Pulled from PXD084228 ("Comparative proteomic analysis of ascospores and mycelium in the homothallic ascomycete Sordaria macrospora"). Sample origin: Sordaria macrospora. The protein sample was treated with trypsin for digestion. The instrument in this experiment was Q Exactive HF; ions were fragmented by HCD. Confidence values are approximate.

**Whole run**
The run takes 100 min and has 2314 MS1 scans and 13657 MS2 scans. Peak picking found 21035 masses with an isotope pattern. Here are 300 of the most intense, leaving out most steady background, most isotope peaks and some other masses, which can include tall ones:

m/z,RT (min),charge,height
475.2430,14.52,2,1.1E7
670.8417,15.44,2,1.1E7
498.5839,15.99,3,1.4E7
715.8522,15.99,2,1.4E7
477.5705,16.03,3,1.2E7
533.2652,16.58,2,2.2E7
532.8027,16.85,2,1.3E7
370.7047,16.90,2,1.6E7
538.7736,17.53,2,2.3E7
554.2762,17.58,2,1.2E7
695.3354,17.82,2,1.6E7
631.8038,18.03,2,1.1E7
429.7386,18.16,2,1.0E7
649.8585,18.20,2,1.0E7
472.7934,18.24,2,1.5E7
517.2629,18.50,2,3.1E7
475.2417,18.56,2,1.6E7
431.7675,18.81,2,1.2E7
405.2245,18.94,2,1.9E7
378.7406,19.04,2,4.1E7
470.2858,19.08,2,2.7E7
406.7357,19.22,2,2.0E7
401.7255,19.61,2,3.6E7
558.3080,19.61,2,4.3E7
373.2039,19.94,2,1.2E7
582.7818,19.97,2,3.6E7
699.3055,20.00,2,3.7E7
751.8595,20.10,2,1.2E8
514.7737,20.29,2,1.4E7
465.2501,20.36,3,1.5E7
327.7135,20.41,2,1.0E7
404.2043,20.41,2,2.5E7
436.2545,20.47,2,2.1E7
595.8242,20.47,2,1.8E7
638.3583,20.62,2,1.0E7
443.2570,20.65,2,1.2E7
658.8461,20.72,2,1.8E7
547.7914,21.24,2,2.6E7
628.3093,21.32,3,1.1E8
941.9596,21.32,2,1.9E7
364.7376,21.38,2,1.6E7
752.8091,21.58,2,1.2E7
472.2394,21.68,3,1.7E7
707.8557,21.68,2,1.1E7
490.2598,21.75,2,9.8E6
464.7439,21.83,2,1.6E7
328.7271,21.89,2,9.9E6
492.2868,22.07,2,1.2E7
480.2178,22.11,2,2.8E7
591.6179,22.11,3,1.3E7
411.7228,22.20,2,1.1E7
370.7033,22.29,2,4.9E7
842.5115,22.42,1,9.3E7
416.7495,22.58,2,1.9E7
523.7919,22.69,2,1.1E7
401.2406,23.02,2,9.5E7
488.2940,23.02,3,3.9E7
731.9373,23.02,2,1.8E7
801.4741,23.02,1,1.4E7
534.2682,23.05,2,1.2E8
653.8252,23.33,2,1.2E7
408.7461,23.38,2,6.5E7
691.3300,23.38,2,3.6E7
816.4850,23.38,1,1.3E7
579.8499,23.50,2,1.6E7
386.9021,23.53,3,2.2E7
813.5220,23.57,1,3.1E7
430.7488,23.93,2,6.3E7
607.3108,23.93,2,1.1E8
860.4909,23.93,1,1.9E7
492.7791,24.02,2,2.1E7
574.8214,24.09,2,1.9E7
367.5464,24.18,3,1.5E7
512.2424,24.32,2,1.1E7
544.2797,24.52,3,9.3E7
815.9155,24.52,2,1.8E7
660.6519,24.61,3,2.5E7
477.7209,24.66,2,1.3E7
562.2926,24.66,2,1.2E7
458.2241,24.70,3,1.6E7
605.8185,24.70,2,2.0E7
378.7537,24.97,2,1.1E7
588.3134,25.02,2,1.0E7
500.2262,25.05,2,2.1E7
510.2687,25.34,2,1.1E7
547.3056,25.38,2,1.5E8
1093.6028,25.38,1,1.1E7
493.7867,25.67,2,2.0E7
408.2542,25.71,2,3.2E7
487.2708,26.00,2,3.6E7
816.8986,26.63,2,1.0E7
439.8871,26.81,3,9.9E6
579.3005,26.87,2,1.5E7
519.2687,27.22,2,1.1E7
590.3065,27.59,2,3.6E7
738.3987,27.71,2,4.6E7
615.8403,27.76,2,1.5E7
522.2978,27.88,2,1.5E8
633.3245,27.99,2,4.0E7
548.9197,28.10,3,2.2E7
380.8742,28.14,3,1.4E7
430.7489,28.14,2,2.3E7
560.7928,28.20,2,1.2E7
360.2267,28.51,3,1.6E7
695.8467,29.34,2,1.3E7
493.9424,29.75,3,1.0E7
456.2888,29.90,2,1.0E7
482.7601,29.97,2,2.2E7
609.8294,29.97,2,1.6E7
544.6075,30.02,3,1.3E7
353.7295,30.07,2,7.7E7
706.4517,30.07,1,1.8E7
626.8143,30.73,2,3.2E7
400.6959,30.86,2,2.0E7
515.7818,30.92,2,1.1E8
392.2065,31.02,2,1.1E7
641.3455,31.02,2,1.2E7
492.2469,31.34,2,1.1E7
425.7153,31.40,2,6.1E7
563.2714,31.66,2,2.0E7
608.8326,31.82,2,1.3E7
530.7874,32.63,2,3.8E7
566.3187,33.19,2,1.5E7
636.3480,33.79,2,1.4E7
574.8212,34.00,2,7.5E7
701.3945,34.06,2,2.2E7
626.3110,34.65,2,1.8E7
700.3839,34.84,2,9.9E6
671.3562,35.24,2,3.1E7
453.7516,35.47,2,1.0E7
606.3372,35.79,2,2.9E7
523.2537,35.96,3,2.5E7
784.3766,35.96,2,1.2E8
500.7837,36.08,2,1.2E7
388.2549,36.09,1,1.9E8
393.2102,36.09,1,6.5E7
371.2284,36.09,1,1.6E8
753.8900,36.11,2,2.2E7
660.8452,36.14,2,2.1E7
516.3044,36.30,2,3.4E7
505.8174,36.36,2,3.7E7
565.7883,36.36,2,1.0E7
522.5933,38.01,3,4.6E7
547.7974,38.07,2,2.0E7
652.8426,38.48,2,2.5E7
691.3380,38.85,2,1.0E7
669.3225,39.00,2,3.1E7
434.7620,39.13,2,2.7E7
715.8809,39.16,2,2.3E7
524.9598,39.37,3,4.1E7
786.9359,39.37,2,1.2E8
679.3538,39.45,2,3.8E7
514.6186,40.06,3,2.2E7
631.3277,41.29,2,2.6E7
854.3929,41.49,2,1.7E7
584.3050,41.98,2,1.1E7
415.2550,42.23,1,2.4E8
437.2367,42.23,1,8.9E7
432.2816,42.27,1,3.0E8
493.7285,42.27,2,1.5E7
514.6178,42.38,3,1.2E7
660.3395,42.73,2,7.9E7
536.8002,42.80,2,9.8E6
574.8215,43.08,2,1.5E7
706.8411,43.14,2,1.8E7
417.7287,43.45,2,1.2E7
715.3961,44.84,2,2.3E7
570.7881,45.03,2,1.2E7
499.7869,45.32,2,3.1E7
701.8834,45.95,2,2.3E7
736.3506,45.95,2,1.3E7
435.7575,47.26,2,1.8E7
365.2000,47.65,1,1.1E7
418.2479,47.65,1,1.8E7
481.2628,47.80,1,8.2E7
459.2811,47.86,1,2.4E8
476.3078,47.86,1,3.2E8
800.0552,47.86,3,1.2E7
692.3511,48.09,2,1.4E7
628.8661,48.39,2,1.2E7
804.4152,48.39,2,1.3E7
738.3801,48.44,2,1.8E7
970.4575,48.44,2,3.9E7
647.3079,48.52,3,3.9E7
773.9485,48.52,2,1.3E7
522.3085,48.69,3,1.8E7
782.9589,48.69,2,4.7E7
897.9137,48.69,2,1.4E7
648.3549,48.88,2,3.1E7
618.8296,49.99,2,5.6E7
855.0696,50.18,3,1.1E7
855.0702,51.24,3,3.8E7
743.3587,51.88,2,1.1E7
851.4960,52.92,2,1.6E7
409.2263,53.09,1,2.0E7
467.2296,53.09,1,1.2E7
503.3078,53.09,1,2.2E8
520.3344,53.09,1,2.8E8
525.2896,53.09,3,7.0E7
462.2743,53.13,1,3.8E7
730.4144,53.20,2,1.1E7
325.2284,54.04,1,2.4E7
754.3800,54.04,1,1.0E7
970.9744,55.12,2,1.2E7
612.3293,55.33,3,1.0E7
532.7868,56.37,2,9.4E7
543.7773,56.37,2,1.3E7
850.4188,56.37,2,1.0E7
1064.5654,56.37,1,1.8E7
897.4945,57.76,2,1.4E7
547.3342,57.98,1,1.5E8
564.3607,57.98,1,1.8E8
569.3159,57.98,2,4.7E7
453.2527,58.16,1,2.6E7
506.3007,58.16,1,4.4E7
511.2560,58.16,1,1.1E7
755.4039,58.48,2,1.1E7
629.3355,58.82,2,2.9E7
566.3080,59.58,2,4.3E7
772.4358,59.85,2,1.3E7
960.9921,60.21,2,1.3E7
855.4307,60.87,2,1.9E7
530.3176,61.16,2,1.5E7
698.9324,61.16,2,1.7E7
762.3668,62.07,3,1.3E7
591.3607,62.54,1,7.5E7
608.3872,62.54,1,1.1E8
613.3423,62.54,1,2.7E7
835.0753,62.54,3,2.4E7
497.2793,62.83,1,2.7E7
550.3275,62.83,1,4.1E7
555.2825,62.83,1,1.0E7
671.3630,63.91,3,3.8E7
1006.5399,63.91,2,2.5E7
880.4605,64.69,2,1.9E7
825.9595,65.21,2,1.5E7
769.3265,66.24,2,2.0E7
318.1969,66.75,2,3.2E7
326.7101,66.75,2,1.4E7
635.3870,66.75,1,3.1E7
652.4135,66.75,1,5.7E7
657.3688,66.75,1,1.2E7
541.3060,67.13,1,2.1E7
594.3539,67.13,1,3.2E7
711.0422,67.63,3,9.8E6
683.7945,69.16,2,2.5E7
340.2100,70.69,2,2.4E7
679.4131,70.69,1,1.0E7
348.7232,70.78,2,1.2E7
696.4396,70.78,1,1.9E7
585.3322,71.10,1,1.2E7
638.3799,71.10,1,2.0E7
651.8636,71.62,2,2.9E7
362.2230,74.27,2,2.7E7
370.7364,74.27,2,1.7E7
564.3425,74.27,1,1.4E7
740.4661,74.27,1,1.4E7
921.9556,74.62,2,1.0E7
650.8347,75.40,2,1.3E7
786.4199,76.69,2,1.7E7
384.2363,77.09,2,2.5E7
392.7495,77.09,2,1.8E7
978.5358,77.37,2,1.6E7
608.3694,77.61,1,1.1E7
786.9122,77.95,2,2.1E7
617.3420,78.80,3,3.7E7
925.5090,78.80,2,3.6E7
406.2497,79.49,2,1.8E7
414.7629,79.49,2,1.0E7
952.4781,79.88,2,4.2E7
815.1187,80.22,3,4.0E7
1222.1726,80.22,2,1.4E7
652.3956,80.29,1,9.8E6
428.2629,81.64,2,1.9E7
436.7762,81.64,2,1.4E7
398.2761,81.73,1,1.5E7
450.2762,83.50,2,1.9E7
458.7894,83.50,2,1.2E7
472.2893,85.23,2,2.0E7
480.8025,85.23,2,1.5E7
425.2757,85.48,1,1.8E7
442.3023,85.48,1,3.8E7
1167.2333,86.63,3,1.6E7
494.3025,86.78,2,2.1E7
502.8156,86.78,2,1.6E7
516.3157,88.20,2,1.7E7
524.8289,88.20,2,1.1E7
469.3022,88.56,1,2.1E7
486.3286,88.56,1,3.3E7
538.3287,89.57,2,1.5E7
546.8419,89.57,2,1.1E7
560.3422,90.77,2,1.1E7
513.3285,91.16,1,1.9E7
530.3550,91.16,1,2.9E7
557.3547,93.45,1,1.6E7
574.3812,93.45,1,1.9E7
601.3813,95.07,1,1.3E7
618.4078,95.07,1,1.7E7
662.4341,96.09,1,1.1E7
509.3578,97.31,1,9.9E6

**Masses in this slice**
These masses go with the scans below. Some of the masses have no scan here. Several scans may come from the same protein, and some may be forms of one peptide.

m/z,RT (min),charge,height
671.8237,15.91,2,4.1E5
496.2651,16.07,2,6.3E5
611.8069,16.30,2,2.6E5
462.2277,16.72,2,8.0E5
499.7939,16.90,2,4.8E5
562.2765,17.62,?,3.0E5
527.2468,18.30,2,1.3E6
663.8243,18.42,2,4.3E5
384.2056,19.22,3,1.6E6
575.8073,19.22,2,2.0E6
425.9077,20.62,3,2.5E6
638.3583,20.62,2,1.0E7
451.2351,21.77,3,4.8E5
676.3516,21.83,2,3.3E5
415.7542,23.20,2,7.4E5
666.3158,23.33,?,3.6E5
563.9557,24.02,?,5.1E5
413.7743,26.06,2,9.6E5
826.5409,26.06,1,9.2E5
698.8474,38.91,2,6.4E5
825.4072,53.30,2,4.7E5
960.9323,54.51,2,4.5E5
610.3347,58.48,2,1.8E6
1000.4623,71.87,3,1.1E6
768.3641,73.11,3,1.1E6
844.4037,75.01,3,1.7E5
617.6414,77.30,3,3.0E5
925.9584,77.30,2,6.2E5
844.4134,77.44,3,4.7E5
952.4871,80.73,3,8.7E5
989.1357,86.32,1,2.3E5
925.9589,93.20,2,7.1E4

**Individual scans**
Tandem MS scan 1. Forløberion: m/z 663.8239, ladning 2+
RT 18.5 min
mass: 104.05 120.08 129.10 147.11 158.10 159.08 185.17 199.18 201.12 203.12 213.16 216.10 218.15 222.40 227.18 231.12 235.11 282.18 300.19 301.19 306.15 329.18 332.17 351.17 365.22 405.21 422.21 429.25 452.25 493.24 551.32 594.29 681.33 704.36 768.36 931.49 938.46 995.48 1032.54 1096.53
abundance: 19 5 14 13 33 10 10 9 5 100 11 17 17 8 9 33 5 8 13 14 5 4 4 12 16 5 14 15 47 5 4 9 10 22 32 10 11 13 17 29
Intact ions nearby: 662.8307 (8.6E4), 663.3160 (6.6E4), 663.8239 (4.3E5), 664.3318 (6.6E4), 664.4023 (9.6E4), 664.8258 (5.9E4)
Assigned peaks: 147.11 = y1, 351.17 = y3, 422.21 = y4, 493.24 = y5, 594.29 = y6, 681.33 = y7, 768.36 = y8, 938.46 = y10, 995.48 = y11, 1096.53 = y12, 231.12 = b2, 332.17 = b3, 129.10 = y1-H2O, 429.25 = y5-CH4SO, 704.36 = y8-CH4SO, 931.49 = y11-CH4SO, 1032.54 = y12-CH4SO, 203.12 = a2, 159.08 = internal TG, 201.12 = internal VT, 216.10 = internal TGG, 329.18 = internal TGGI, 104.05 = imm(M)
Putative peptide: MVTGGISSTAAM[+15.9949]GK
ID confidence: confident
Source protein: Isocitrate lyase (SMACR_04370, A0A8S8ZJP5)

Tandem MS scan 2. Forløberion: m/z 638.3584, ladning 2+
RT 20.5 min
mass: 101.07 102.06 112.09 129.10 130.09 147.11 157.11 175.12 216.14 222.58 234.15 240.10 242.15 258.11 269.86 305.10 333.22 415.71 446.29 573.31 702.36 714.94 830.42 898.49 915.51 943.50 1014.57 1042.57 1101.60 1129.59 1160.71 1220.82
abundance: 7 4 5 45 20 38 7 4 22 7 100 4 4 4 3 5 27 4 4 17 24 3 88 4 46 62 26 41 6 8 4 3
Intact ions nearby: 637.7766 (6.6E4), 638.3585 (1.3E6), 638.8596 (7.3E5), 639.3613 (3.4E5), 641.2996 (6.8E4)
Assigned peaks: 147.11 = y1, 234.15 = y2, 333.22 = y3, 446.29 = y4, 573.31 = b5, 702.36 = b6, 830.42 = b7, 415.71 = b7++, 943.50 = b8, 1042.57 = b9, 1129.59 = b10, 129.10 = y1-H2O, 130.09 = y1-NH3, 216.14 = y2-H2O, 1101.60 = y10-H2O, 915.51 = a8, 240.10 = internal EQ-H2O, 242.15 = internal QI, 258.11 = internal EQ, 101.07 = imm(Q), 102.06 = imm(E), 112.09 = imm(R-NH3)
Putative peptide: RPFTAEQIVSK
ID confidence: confident
Source protein: Isocitrate lyase (SMACR_04370, A0A8S8ZJP5)

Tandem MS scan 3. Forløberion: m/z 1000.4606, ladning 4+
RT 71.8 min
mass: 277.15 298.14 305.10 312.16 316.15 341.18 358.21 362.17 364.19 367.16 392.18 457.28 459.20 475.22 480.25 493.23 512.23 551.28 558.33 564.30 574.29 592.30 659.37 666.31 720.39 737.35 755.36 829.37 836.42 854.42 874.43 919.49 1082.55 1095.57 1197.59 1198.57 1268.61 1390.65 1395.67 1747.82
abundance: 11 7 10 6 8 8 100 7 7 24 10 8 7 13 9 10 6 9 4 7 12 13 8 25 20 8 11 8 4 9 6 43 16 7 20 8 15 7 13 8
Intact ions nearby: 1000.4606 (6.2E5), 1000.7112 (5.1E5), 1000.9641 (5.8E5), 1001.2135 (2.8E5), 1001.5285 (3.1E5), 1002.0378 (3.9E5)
Assigned peaks: 358.21 = y3, 457.28 = y4, 558.33 = y5, 659.37 = y6, 919.49 = y8, 1082.55 = y9, 1197.59 = y10, 1268.61 = y11, 1747.82 = y16, 874.43 = y16++, 277.15 = b2, 392.18 = b3, 493.23 = b4, 592.30 = b5, 755.36 = b6, 854.42 = b7, 341.18 = y3-NH3, 475.22 = b4-H2O, 574.29 = b5-H2O, 737.35 = b6-H2O, 836.42 = b7-H2O, 364.19 = a3, 564.30 = a5, 298.14 = internal DTV-H2O, 316.15 = internal DTV, 362.17 = internal PYT, 367.16 = internal PGPD, 459.20 = internal SGWQ, 480.25 = internal PGPDL, 512.23 = internal PDLAD, 551.28 = internal PGPDLA
Putative peptide: YLDTVYVSGWQSSSTASSSDEPGPDLADYPYTTVPNK selected as M+1
ID confidence: likely
Alternative assignments: YLDTVYVSGWQ[+0.9840]SSSTASSSDEPGPDLADYPYTTVPNK, unlikely
Source protein: Isocitrate lyase (SMACR_04370, A0A8S8ZJP5)

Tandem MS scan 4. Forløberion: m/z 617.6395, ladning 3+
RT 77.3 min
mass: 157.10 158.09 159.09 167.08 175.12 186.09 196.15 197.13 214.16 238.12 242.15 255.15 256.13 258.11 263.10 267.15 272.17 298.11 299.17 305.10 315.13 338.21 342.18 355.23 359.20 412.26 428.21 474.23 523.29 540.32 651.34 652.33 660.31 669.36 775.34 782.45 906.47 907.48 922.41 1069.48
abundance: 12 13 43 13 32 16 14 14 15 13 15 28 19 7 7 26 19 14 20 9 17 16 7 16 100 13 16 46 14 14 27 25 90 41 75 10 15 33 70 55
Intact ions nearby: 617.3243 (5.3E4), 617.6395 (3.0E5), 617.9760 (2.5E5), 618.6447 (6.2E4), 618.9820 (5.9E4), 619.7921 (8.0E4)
Assigned peaks: 175.12 = y1, 272.17 = y2, 359.20 = y3, 474.23 = y4, 660.31 = y5, 775.34 = y6, 922.41 = y7, 1069.48 = y8, 242.15 = b2, 355.23 = b3, 412.26 = b4, 540.32 = b5, 669.36 = b6, 782.45 = b7, 158.09 = y1-NH3, 255.15 = y2-NH3, 342.18 = y3-NH3, 338.21 = b3-NH3, 523.29 = b5-NH3, 651.34 = b6-H2O, 652.33 = b6-NH3, 214.16 = a2, 186.09 = internal GQ, 258.11 = internal QE, 263.10 = internal FD, 299.17 = internal LGQ, 315.13 = internal GQE, 428.21 = internal LGQE, 159.09 = imm(W)
Putative peptide: QLLGQEIFFDWDSPR
ID confidence: confident
Source protein: Isocitrate lyase (SMACR_04370, A0A8S8ZJP5)

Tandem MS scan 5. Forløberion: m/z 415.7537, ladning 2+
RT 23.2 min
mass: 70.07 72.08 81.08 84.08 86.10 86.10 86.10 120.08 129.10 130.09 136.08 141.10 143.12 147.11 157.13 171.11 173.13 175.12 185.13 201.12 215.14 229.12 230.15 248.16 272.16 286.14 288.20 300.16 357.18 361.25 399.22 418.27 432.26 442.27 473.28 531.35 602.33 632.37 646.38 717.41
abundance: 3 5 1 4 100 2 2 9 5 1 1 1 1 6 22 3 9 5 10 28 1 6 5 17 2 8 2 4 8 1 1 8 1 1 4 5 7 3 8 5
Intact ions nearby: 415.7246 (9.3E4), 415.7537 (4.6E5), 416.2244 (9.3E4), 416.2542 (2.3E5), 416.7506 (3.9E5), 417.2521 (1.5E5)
Assigned peaks: 147.11 = y1, 248.16 = y2, 361.25 = y3, 418.27 = y4, 531.35 = y5, 646.38 = y6, 717.41 = y7, 185.13 = b2, 300.16 = b3, 129.10 = y1-H2O, 130.09 = y1-NH3, 230.15 = y2-H2O, 201.12 = y4-NH3++, 157.13 = a2, 272.16 = a3, 143.12 = internal IG-CO, 171.11 = internal IG, 215.14 = internal IT, 229.12 = internal DI, 286.14 = internal DIG, 357.18 = internal ADIG, 399.22 = internal DIGI, 84.08 = imm(K-NH3), 86.10 = imm(L/I)
Putative peptide: LADIGITK
ID confidence: confident
Source protein: Peroxisomal-coenzyme A synthetase (SMACR_05543, A0A8S9A068)

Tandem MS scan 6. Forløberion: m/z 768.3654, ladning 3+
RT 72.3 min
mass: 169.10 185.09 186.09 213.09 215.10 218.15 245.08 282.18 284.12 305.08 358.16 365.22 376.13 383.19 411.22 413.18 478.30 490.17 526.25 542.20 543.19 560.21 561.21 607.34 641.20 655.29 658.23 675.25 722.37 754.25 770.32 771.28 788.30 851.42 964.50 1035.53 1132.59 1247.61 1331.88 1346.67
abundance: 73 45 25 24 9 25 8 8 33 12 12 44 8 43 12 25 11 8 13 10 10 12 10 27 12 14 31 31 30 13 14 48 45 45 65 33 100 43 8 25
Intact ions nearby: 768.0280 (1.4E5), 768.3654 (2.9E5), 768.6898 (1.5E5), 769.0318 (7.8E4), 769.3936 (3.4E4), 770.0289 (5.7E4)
Assigned peaks: 218.15 = y2, 365.22 = y3, 478.30 = y4, 607.34 = y5, 722.37 = y6, 851.42 = y7, 964.50 = y8, 1035.53 = y9, 1132.59 = y10, 1247.61 = y11, 1346.67 = y12, 186.09 = b2, 561.21 = b5, 675.25 = b6, 658.23 = b6-NH3, 771.28 = b7-H2O, 169.10 = internal PA, 185.09 = internal DP-CO, 213.09 = internal DP, 215.10 = internal VD, 245.08 = internal ED, 282.18 = internal PAL, 284.12 = internal DPA, 358.16 = internal LED, 376.13 = internal NNM[+15.9949], 383.19 = internal PAVD, 411.22 = internal PALE, 490.17 = internal NNM[+15.9949]N, 526.25 = internal PALED, 655.29 = internal PALEDE
Putative peptide: [+43.0058]-AANNM[+15.9949]NNPAVDPALEDELFAK
ID confidence: likely
Source protein: Isocitrate lyase (SMACR_04370, A0A8S8ZJP5), if the peptide is right

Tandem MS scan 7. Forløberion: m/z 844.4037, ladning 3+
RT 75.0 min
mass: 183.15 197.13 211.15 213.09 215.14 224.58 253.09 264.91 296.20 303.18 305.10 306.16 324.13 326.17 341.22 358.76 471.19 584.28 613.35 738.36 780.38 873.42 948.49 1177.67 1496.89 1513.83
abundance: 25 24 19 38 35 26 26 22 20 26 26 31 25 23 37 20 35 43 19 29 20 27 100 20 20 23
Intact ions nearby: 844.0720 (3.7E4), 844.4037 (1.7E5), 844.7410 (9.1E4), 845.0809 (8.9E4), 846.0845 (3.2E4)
Assigned peaks: 738.36 = y6, 948.49 = y8, 253.09 = b2, 324.13 = b3, 471.19 = b4, 584.28 = b5
Putative peptide: DHAFIIGC[+57.0215]TNPDLEPLAELM[+15.9949]MK
ID confidence: possible
Alternative assignments: DHAFIIGC[+57.0215]TNPDLEPLAELMM[+15.9949]K, possible
Source protein: Isocitrate lyase (SMACR_04370, A0A8S8ZJP5)

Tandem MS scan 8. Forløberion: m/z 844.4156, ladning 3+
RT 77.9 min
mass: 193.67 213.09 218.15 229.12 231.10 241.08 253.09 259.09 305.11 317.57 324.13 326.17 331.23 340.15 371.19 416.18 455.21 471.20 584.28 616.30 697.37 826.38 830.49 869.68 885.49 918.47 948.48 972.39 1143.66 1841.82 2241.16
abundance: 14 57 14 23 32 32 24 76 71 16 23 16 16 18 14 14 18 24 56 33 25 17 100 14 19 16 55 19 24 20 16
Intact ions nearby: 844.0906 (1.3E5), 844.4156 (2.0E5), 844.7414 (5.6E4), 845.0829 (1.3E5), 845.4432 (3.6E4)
Assigned peaks: 948.48 = y8, 253.09 = b2, 324.13 = b3, 471.20 = b4, 584.28 = b5, 697.37 = b6, 326.17 = internal PDL, 455.21 = internal PDLE
Putative peptide: DHAFIIGC[+57.0215]TNPDLEPLAELM[+15.9949]MK
ID confidence: possible
Alternative assignments: DHAFIIGC[+57.0215]TNPDLEPLAELMM[+15.9949]K, possible
Source protein: Isocitrate lyase (SMACR_04370, A0A8S8ZJP5)

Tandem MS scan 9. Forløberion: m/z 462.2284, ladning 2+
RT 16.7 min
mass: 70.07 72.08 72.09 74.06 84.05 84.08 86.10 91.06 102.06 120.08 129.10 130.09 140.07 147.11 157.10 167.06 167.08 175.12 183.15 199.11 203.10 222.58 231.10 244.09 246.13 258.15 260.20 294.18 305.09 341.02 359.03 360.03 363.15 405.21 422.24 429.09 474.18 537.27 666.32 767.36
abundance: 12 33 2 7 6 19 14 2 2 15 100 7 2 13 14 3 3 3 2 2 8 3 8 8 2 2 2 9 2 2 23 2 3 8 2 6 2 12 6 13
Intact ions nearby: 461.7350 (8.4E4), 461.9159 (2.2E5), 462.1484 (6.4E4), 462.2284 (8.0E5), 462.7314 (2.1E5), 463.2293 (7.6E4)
Assigned peaks: 147.11 = y1, 294.18 = y2, 422.24 = y3, 537.27 = y4, 666.32 = y5, 767.36 = y6, 157.10 = b2, 258.15 = b3, 130.09 = y1-NH3, 405.21 = y3-NH3, 129.10 = a2, 203.10 = internal TE-CO, 231.10 = internal TE, 244.09 = internal DQ, 474.18 = internal TEDQ, 72.08 = imm(V), 74.06 = imm(T), 84.05 = imm(E-H2O), 84.08 = imm(K-NH3), 102.06 = imm(E), 120.08 = imm(F)
Putative peptide: GVTEDQFK
ID confidence: confident
Source protein: Isocitrate lyase (SMACR_04370, A0A8S8ZJP5)

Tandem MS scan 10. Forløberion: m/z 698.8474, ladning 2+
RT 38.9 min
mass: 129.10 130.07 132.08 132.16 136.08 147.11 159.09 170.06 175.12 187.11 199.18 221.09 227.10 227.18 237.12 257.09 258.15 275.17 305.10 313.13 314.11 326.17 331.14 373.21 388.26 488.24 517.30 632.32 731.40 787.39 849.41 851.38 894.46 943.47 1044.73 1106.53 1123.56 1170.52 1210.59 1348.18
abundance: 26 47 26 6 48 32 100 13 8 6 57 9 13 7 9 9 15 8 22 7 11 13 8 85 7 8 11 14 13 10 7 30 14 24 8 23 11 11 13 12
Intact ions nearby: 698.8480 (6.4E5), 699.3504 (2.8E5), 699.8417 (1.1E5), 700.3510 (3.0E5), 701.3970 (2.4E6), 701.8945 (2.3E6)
Assigned peaks: 147.11 = y1, 275.17 = y2, 388.26 = y3, 517.30 = y4, 632.32 = y5, 731.40 = y6, 894.46 = y7, 1123.56 = y10, 1210.59 = y11, 331.14 = b3, 129.10 = y1-H2O, 258.15 = y2-NH3, 1106.53 = y10-NH3, 313.13 = b3-H2O, 136.08 = imm(Y), 159.09 = imm(W)
Putative peptide: WSGATYVDELQK
ID confidence: confident
Source protein: Isocitrate lyase (SMACR_04370, A0A8S8ZJP5)

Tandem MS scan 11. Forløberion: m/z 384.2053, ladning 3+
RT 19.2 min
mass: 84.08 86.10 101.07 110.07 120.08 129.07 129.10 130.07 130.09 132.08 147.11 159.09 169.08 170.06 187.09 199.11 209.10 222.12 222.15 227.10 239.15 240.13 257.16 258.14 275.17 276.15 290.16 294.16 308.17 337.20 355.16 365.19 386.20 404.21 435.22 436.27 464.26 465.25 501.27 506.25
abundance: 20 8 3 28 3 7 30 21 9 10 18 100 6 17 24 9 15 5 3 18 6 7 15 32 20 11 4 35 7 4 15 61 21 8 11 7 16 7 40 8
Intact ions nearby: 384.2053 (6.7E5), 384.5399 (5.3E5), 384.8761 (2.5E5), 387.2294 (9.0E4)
Assigned peaks: 147.11 = y1, 275.17 = y2, 404.21 = y3, 501.27 = y4, 294.16 = b3, 365.19 = b4, 464.26 = b5, 130.09 = y1-NH3, 257.16 = y2-H2O, 258.14 = y2-NH3, 386.20 = y3-H2O, 276.15 = b3-H2O, 129.10 = a2, 436.27 = a5, 199.11 = internal PE-CO, 209.10 = internal HA, 227.10 = internal PE, 308.17 = internal VHA, 355.16 = internal PEQ, 84.08 = imm(K-NH3), 101.07 = imm(Q), 110.07 = imm(H), 159.09 = imm(W)
Putative peptide: GVHAVWPEQK
ID confidence: confident
Source protein: Isocitrate lyase (SMACR_04370, A0A8S8ZJP5)

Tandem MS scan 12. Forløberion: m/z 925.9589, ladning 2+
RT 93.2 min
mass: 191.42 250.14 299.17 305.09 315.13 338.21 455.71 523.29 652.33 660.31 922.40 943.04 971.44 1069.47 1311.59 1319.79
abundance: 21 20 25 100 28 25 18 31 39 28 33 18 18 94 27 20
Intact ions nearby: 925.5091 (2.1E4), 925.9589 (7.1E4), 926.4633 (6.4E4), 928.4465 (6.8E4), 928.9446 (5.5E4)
The same neutral mass as scan 4, in a different charge state, but 16 min later. Shared peaks include scan 4's y5, y7 and y8.
Assigned peaks: 660.31 = y5, 922.40 = y7, 1069.47 = y8, 1311.59 = y10, 338.21 = b3-NH3, 523.29 = b5-NH3, 652.33 = b6-NH3, 299.17 = internal LGQ, 315.13 = internal GQE
Putative peptide: QLLGQEIFFDWDSPR
ID confidence: probable
Source protein: Isocitrate lyase (SMACR_04370, A0A8S8ZJP5)

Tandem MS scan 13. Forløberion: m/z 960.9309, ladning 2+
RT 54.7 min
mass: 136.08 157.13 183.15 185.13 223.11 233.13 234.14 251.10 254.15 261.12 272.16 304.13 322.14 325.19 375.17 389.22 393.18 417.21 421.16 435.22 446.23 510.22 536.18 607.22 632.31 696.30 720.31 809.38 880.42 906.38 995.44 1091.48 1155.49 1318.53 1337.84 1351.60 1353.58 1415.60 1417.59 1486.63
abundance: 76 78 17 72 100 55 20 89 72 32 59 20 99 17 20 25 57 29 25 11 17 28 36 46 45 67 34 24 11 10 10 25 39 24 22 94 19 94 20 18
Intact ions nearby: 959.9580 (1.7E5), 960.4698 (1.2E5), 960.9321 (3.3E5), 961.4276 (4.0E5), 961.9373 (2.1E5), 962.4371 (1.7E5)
Assigned peaks: 234.14 = y2, 510.22 = y4, 696.30 = y5, 809.38 = y6, 880.42 = y7, 995.44 = y8, 1155.49 = y9, 1318.53 = y10, 1415.60 = y11, 1486.63 = y12, 185.13 = b2, 272.16 = b3, 435.22 = b4, 446.23 = y4-CH4SO, 632.31 = y5-CH4SO, 1091.48 = y9-CH4SO, 1351.60 = y11-CH4SO, 254.15 = b3-H2O, 417.21 = b4-H2O, 157.13 = a2, 223.11 = internal SY-CO, 233.13 = internal PY-CO, 251.10 = internal SY, 261.12 = internal PY, 304.13 = internal SYA-H2O, 322.14 = internal SYA, 421.16 = internal PYC[+57.0215], 536.18 = internal PYC[+57.0215]D, 607.22 = internal PYC[+57.0215]DA, 720.31 = internal PYC[+57.0215]DAI, 136.08 = imm(Y)
Putative peptide: AISYAPYC[+57.0215]DAIWM[+15.9949]ESK
ID confidence: confident
Source protein: Isocitrate lyase (SMACR_04370, A0A8S8ZJP5)

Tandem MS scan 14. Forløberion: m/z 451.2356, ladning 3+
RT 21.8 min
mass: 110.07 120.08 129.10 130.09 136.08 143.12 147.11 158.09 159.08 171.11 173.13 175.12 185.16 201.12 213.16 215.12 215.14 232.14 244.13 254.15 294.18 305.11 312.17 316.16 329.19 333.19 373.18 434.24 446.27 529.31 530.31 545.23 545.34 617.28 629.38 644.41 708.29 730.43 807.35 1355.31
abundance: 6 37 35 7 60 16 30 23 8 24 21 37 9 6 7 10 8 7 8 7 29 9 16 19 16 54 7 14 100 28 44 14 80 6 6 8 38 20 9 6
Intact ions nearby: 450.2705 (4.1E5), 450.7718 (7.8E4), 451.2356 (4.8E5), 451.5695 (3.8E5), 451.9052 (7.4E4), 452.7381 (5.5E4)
Assigned peaks: 175.12 = y1, 232.14 = y2, 333.19 = y3, 446.27 = y4, 545.34 = y5, 644.41 = y6, 244.13 = b2, 373.18 = b3, 545.23 = b5, 708.29 = b6, 807.35 = b7, 158.09 = y1-NH3, 215.12 = y2-NH3, 316.16 = y3-NH3, 159.08 = internal TG, 185.16 = internal VI-CO, 213.16 = internal VI, 215.14 = internal IT, 136.08 = imm(Y)
Putative peptide: KDEDGYVVITGR
ID confidence: confident
Source protein: Peroxisomal-coenzyme A synthetase (SMACR_05543, A0A8S9A068)

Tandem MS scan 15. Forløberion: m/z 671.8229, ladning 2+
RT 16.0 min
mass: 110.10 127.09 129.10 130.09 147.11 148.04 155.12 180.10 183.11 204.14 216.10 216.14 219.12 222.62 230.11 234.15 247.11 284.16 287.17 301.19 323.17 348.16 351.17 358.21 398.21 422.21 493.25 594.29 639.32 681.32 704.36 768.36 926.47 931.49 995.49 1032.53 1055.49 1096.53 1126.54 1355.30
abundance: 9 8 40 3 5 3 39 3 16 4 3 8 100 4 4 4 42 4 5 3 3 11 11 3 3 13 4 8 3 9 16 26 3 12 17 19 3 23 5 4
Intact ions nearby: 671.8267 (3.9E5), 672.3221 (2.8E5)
Relative to scan 1, this peptide measures about 16.00 Da heavier. Shared peaks include scan 1's y3, y4, y5, y6, y7, y8, y11 and y12. Moved by the same mass: that scan's b2 to 247.11, b3 to 348.16.
Assigned peaks: 147.11 = y1, 204.14 = y2, 351.17 = y3, 422.21 = y4, 493.25 = y5, 594.29 = y6, 681.32 = y7, 768.36 = y8, 995.49 = y11, 1096.53 = y12, 247.11 = b2, 348.16 = b3, 129.10 = y1-H2O, 130.09 = y1-NH3, 287.17 = y3-CH4SO, 358.21 = y4-CH4SO, 704.36 = y8-CH4SO, 931.49 = y11-CH4SO, 1032.53 = y12-CH4SO, 183.11 = b2-CH4SO, 284.16 = b3-CH4SO, 398.21 = b5-CH4SO, 219.12 = a2, 216.10 = internal TGG
Putative peptide: M[+15.9949]VTGGISSTAAM[+15.9949]GK
ID confidence: confident
Source protein: Isocitrate lyase (SMACR_04370, A0A8S8ZJP5)

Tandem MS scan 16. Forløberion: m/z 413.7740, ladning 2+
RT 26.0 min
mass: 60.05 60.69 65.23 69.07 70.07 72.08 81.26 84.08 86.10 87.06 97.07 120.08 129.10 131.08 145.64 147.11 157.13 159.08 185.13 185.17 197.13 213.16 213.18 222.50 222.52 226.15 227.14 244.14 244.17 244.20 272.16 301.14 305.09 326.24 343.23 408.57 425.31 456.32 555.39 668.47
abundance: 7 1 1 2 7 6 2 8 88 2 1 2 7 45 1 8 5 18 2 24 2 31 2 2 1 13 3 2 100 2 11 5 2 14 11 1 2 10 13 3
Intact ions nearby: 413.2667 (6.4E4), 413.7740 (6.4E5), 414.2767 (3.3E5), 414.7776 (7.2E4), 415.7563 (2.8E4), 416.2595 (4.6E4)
Assigned peaks: 147.11 = y1, 244.17 = y2, 343.23 = y3, 456.32 = y4, 555.39 = y5, 668.47 = y6, 159.08 = b2, 272.16 = b3, 129.10 = y1-H2O, 226.15 = y2-H2O, 227.14 = y2-NH3, 60.05 = a1, 131.08 = a2, 157.13 = internal AI-CO, 185.13 = internal AI, 185.17 = internal IV-CO, 197.13 = internal VP, 213.16 = internal IV, 326.24 = internal IVI, 425.31 = internal IVIV, 70.07 = imm(P), 72.08 = imm(V), 84.08 = imm(K-NH3), 86.10 = imm(L/I)
Putative peptide: SAIVIVPK
ID confidence: confident
Source protein: Peroxisomal-coenzyme A synthetase (SMACR_05543, A0A8S9A068)

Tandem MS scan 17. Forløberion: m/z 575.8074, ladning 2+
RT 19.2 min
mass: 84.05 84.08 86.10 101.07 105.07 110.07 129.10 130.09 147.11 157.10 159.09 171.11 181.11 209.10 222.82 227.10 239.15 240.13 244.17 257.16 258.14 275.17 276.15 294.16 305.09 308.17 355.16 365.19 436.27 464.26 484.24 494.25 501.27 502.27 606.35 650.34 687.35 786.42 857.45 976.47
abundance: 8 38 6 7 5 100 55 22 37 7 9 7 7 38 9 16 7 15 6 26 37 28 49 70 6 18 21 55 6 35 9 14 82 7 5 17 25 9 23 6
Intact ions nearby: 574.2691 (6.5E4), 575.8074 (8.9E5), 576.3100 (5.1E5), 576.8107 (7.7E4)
The same neutral mass as scan 11, in a different charge state and at about the same time. Shared peaks include scan 11's b3, b4, b5, y1, y2 and y4.
Assigned peaks: 147.11 = y1, 275.17 = y2, 501.27 = y4, 687.35 = y5, 786.42 = y6, 857.45 = y7, 157.10 = b2, 294.16 = b3, 365.19 = b4, 464.26 = b5, 650.34 = b6, 130.09 = y1-NH3, 257.16 = y2-H2O, 258.14 = y2-NH3, 484.24 = y4-NH3, 276.15 = b3-H2O, 129.10 = a2, 436.27 = a5, 171.11 = internal AV, 181.11 = internal HA-CO, 209.10 = internal HA, 227.10 = internal PE, 308.17 = internal VHA, 355.16 = internal PEQ, 494.25 = internal HAVW, 84.05 = imm(E-H2O), 84.08 = imm(K-NH3), 101.07 = imm(Q), 110.07 = imm(H), 159.09 = imm(W)
Putative peptide: GVHAVWPEQK
ID confidence: confident
Source protein: Isocitrate lyase (SMACR_04370, A0A8S8ZJP5)

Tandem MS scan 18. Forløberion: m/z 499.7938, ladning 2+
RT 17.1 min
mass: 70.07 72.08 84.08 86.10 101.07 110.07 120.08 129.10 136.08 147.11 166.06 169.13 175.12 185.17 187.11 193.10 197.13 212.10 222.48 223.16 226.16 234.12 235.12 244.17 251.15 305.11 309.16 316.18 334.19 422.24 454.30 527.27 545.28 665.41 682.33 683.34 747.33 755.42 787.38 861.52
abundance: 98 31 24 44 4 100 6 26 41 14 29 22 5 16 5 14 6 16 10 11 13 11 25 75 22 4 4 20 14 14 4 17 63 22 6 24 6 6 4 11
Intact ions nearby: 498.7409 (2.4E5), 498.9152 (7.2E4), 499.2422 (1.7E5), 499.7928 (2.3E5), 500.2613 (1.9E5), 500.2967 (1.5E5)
Assigned peaks: 147.11 = y1, 244.17 = y2, 454.30 = y4, 665.41 = y6, 861.52 = y8, 235.12 = b2, 334.19 = b3, 545.28 = b5, 755.42 = b7, 129.10 = y1-H2O, 226.16 = y2-H2O, 316.18 = b3-H2O, 527.27 = b5-H2O, 169.13 = internal PV-CO, 197.13 = internal PV, 212.10 = internal PN, 309.16 = internal PNP, 422.24 = internal PNPL, 70.07 = imm(P), 72.08 = imm(V), 84.08 = imm(K-NH3), 86.10 = imm(L/I), 110.07 = imm(H)
Putative peptide: HPVPNPLPK
ID confidence: confident
Source protein: Peroxisomal-coenzyme A synthetase (SMACR_05543, A0A8S9A068)

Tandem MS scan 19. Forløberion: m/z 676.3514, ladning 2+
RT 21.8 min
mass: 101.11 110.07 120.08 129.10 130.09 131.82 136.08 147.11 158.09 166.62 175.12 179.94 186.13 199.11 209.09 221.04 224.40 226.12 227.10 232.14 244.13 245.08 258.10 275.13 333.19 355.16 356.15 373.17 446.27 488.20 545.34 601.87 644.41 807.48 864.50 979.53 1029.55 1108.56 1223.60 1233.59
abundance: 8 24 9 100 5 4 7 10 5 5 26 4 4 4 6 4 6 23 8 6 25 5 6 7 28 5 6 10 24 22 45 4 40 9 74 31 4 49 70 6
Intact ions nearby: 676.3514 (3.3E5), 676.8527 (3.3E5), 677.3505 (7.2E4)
Same neutral mass as scan 14, at another charge and at about the same time. The peaks in common include scan 14's b2, b3, y1, y2, y3, y4, y5 and y6.
Assigned peaks: 175.12 = y1, 232.14 = y2, 333.19 = y3, 446.27 = y4, 545.34 = y5, 644.41 = y6, 807.48 = y7, 864.50 = y8, 979.53 = y9, 1108.56 = y10, 1223.60 = y11, 244.13 = b2, 373.17 = b3, 488.20 = b4, 158.09 = y1-NH3, 226.12 = b2-H2O, 227.10 = b2-NH3, 355.16 = b3-H2O, 356.15 = b3-NH3, 101.11 = a1, 245.08 = internal DE, 136.08 = imm(Y)
Putative peptide: KDEDGYVVITGR
ID confidence: confident
Source protein: Peroxisomal-coenzyme A synthetase (SMACR_05543, A0A8S9A068)

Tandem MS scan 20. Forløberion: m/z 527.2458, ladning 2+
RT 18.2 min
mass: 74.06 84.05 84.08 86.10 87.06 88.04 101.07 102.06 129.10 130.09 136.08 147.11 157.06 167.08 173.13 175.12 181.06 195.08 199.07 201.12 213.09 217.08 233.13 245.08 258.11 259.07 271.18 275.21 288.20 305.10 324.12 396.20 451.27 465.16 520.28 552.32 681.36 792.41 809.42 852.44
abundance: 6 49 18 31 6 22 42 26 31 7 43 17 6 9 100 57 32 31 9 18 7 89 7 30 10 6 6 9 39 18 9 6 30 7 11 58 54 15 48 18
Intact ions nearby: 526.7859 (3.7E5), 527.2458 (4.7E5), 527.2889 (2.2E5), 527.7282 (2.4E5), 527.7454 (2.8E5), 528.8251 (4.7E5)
Assigned peaks: 175.12 = y1, 288.20 = y2, 451.27 = y3, 552.32 = y4, 681.36 = y5, 809.42 = y6, 245.08 = b2, 271.18 = y2-NH3, 88.04 = a1, 217.08 = a2, 258.11 = internal EQ, 74.06 = imm(T), 84.05 = imm(E-H2O), 86.10 = imm(L/I), 101.07 = imm(Q), 102.06 = imm(E), 136.08 = imm(Y)
Putative peptide: DEQETYIR
ID confidence: confident
Source protein: Isocitrate lyase (SMACR_04370, A0A8S8ZJP5)

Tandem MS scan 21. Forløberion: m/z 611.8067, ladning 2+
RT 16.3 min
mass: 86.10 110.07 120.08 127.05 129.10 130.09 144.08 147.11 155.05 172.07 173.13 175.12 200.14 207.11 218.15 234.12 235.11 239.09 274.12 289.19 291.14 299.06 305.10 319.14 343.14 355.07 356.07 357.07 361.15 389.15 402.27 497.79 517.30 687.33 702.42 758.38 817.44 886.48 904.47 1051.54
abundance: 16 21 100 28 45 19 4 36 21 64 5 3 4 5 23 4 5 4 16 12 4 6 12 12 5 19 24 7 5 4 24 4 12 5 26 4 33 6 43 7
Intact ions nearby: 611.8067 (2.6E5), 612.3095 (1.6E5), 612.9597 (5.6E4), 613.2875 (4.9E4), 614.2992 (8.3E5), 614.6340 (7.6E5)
Assigned peaks: 147.11 = y1, 218.15 = y2, 289.19 = y3, 402.27 = y4, 517.30 = y5, 702.42 = y7, 817.44 = y8, 904.47 = y9, 1051.54 = y10, 172.07 = b2, 319.14 = b3, 129.10 = y1-H2O, 130.09 = y1-NH3, 200.14 = y2-H2O, 155.05 = b2-NH3, 389.15 = b4-NH3, 144.08 = a2, 291.14 = a3, 207.11 = internal FS-CO, 235.11 = internal FS, 86.10 = imm(L/I), 120.08 = imm(F)
Putative peptide: GNFSN[+0.9840]GKDLAAK
ID confidence: confident
Source protein: Isocitrate lyase (SMACR_04370, A0A8S8ZJP5)

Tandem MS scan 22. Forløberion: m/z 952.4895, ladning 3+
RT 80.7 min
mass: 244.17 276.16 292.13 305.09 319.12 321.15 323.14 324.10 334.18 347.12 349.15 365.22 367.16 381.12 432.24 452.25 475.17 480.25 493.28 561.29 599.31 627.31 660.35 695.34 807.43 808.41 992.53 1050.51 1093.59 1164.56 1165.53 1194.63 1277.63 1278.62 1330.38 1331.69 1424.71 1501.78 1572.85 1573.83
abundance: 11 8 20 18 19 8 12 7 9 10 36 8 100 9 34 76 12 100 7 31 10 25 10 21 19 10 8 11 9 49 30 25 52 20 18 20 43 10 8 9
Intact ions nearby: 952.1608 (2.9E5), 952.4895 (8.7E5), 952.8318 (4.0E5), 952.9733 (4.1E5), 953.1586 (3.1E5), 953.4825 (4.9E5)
Assigned peaks: 365.22 = y3, 493.28 = y4, 695.34 = y6, 808.41 = y7, 992.53 = y9, 1093.59 = y10, 1194.63 = y11, 1331.69 = y12, 1501.78 = y14, 1572.85 = y15, 334.18 = b3, 452.25 = y8-H2O++, 1050.51 = b8-H2O, 381.12 = internal GYC[+57.0215], 475.17 = internal C[+57.0215]WQ
Putative peptide: LGYC[+57.0215]WQFITLAGLHTTALISDQFAK selected as M+1
ID confidence: possible
Alternative assignments: LGYC[+57.0215]WQ[+0.9840]FITLAGLHTTALISDQFAK, unlikely
Source protein: Isocitrate lyase (SMACR_04370, A0A8S8ZJP5)

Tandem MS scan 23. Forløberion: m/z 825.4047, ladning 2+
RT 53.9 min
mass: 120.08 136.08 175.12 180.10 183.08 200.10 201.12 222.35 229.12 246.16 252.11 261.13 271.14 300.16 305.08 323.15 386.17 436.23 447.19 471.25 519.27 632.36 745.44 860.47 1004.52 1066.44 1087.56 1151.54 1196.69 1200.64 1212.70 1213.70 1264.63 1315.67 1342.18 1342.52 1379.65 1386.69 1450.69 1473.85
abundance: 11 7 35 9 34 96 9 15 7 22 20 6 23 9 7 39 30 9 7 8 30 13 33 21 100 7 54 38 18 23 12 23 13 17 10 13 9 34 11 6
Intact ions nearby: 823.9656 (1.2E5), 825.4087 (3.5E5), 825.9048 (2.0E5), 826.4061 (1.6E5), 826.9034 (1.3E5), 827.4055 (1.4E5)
Assigned peaks: 175.12 = y1, 246.16 = y2, 519.27 = y4, 632.36 = y5, 745.44 = y6, 860.47 = y7, 1004.52 = y9, 1264.63 = y11, 1379.65 = y12, 1450.69 = y13, 200.10 = b2, 271.14 = b3, 386.17 = b4, 1087.56 = y10-CH4SO, 1200.64 = y11-CH4SO, 1315.67 = y12-CH4SO, 183.08 = b2-NH3, 201.12 = internal DI-CO, 229.12 = internal DI, 300.16 = internal ADI, 447.19 = internal ADIM[+15.9949]
Putative peptide: AQADIM[+15.9949]GSDLLC[+57.0215]IAR
ID confidence: confident
Source protein: Isocitrate lyase (SMACR_04370, A0A8S8ZJP5)

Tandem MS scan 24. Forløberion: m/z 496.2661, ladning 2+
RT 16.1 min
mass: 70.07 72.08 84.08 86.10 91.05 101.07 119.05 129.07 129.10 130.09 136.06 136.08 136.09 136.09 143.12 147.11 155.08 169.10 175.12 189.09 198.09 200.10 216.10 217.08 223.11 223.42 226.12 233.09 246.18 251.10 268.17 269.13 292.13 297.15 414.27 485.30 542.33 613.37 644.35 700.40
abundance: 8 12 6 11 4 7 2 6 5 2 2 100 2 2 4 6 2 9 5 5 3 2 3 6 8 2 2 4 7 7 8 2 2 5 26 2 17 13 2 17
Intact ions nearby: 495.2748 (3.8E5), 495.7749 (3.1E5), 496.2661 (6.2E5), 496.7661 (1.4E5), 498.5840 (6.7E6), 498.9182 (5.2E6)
Assigned peaks: 147.11 = y1, 246.18 = y2, 414.27 = y4, 542.33 = y6, 613.37 = y7, 700.40 = y8, 129.07 = b2, 292.13 = b3, 129.10 = y1-H2O, 130.09 = y1-NH3, 101.07 = a2, 169.10 = internal AP, 198.09 = internal SAG-H2O, 200.10 = internal AGA, 216.10 = internal SAG, 223.11 = internal YS-CO, 226.12 = internal GAP, 233.09 = internal YS-H2O, 251.10 = internal YS, 268.17 = internal PAV, 297.15 = internal AGAP, 70.07 = imm(P), 72.08 = imm(V), 84.08 = imm(K-NH3), 136.08 = imm(Y)
Putative peptide: GAYSAGAPAVK
ID confidence: confident
Source protein: Peroxisomal-coenzyme A synthetase (SMACR_05543, A0A8S9A068)

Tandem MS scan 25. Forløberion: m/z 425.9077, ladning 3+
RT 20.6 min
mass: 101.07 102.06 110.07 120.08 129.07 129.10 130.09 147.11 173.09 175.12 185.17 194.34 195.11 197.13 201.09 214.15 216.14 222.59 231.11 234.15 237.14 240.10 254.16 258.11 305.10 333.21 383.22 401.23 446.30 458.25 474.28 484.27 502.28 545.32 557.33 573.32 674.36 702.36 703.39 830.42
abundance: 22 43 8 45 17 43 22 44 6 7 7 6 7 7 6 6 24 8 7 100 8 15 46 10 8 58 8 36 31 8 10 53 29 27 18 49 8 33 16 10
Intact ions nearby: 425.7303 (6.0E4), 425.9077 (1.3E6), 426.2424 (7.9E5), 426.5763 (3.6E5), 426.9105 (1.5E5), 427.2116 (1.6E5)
The same neutral mass as scan 2, in a different charge state and at about the same time. The peaks in common include that scan's b5, b6, b7, y1, y2, y3 and y4.
Assigned peaks: 147.11 = y1, 234.15 = y2, 333.21 = y3, 446.30 = y4, 254.16 = b2, 401.23 = b3, 502.28 = b4, 573.32 = b5, 702.36 = b6, 830.42 = b7, 129.10 = y1-H2O, 130.09 = y1-NH3, 216.14 = y2-H2O, 557.33 = y5-NH3, 237.14 = b2-NH3, 383.22 = b3-H2O, 484.27 = b4-H2O, 474.28 = a4, 545.32 = a5, 674.36 = a6, 173.09 = internal TA, 201.09 = internal AE, 240.10 = internal EQ-H2O, 258.11 = internal EQ, 101.07 = imm(Q), 102.06 = imm(E), 120.08 = imm(F)
Putative peptide: RPFTAEQIVSK
ID confidence: confident
Source protein: Isocitrate lyase (SMACR_04370, A0A8S8ZJP5)

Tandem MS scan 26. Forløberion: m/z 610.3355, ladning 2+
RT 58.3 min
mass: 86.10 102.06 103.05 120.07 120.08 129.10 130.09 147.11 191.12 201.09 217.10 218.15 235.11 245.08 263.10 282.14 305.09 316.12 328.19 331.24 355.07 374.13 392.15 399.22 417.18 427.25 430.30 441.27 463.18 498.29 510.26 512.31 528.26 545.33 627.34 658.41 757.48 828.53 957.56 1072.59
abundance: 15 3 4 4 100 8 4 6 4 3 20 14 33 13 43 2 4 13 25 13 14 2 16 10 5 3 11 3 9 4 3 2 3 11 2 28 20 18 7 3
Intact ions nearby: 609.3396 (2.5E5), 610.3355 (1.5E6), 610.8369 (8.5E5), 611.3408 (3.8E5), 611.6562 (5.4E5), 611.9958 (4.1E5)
Assigned peaks: 147.11 = y1, 218.15 = y2, 331.24 = y3, 430.30 = y4, 545.33 = y5, 658.41 = y6, 757.48 = y7, 828.53 = y8, 957.56 = y9, 1072.59 = y10, 263.10 = b2, 392.15 = b3, 463.18 = b4, 129.10 = y1-H2O, 130.09 = y1-NH3, 374.13 = b3-H2O, 235.11 = a2, 201.09 = internal EA, 245.08 = internal DE, 316.12 = internal DEA, 328.19 = internal VLD, 399.22 = internal AVLD, 427.25 = internal VLDV, 441.27 = internal LDVI, 86.10 = imm(L/I), 102.06 = imm(E), 120.08 = imm(F)
Putative peptide: FDEAVLDVIAK
ID confidence: confident
Source protein: Isocitrate lyase (SMACR_04370, A0A8S8ZJP5)

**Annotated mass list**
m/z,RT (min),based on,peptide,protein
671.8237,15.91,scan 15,M[+15.9949]VTGGISSTAAM[+15.9949]GK,Isocitrate lyase (A0A8S8ZJP5)
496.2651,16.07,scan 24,GAYSAGAPAVK,Peroxisomal-coenzyme A synthetase (A0A8S9A068)
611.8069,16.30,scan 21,GNFSN[+0.9840]GKDLAAK,Isocitrate lyase (A0A8S8ZJP5)
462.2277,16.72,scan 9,GVTEDQFK,Isocitrate lyase (A0A8S8ZJP5)
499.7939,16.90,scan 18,HPVPNPLPK,Peroxisomal-coenzyme A synthetase (A0A8S9A068)
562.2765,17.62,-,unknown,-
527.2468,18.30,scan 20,DEQETYIR,Isocitrate lyase (A0A8S8ZJP5)
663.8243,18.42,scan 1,MVTGGISSTAAM[+15.9949]GK,Isocitrate lyase (A0A8S8ZJP5)
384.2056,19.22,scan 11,GVHAVWPEQK,Isocitrate lyase (A0A8S8ZJP5)
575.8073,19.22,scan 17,GVHAVWPEQK,Isocitrate lyase (A0A8S8ZJP5)
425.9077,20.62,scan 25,RPFTAEQIVSK,Isocitrate lyase (A0A8S8ZJP5)
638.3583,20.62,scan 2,RPFTAEQIVSK,Isocitrate lyase (A0A8S8ZJP5)
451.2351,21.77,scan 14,KDEDGYVVITGR,Peroxisomal-coenzyme A synthetase (A0A8S9A068)
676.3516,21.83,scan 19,KDEDGYVVITGR,Peroxisomal-coenzyme A synthetase (A0A8S9A068)
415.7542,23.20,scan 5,LADIGITK,Peroxisomal-coenzyme A synthetase (A0A8S9A068)
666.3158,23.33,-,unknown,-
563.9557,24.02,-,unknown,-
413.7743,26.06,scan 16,SAIVIVPK,Peroxisomal-coenzyme A synthetase (A0A8S9A068)
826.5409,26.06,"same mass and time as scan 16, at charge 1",SAIVIVPK,Peroxisomal-coenzyme A synthetase (A0A8S9A068)
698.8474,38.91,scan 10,WSGATYVDELQK,Isocitrate lyase (A0A8S8ZJP5)
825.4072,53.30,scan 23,AQADIM[+15.9949]GSDLLC[+57.0215]IAR,Isocitrate lyase (A0A8S8ZJP5)
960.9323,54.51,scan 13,AISYAPYC[+57.0215]DAIWM[+15.9949]ESK,Isocitrate lyase (A0A8S8ZJP5)
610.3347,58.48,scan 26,FDEAVLDVIAK,Isocitrate lyase (A0A8S8ZJP5)
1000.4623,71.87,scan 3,YLDTVYVSGWQSSSTASSSDEPGPDLADYPYTTVPNK selected as M+1 (uncertain),Isocitrate lyase (A0A8S8ZJP5)
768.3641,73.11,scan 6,[+43.0058]-AANNM[+15.9949]NNPAVDPALEDELFAK (uncertain),"Isocitrate lyase (A0A8S8ZJP5), if the peptide is right"
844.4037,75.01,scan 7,DHAFIIGC[+57.0215]TNPDLEPLAELM[+15.9949]MK (site uncertain),Isocitrate lyase (A0A8S8ZJP5)
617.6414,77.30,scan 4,QLLGQEIFFDWDSPR,Isocitrate lyase (A0A8S8ZJP5)
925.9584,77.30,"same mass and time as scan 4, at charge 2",QLLGQEIFFDWDSPR,Isocitrate lyase (A0A8S8ZJP5)
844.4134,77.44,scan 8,DHAFIIGC[+57.0215]TNPDLEPLAELM[+15.9949]MK (site uncertain),Isocitrate lyase (A0A8S8ZJP5)
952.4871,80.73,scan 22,LGYC[+57.0215]WQFITLAGLHTTALISDQFAK selected as M+1 (uncertain),Isocitrate lyase (A0A8S8ZJP5)
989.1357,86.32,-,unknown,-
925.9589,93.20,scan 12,QLLGQEIFFDWDSPR,Isocitrate lyase (A0A8S8ZJP5)

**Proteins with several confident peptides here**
- Scans 1, 2, 3, 4, 7, 8, 9, 10, 11, 12, 13, 15, 17, 20, 21, 22, 23, 25 and 26: 14 peptides of Isocitrate lyase (SMACR_04370, A0A8S8ZJP5). These scans cover residues 41-51, 99-135, 238-252, 269-290, 317-339, 360-374, 393-408, 421-430, 448-455, 460-484 and 515-548 of its 548 residues. Scan 6 may belong here too.
- Scans 5, 14, 16, 18, 19 and 24: 5 peptides of Peroxisomal-coenzyme A synthetase (SMACR_05543, A0A8S9A068). These scans cover residues 47-54, 103-121, 272-280 and 383-394 of its 505 residues.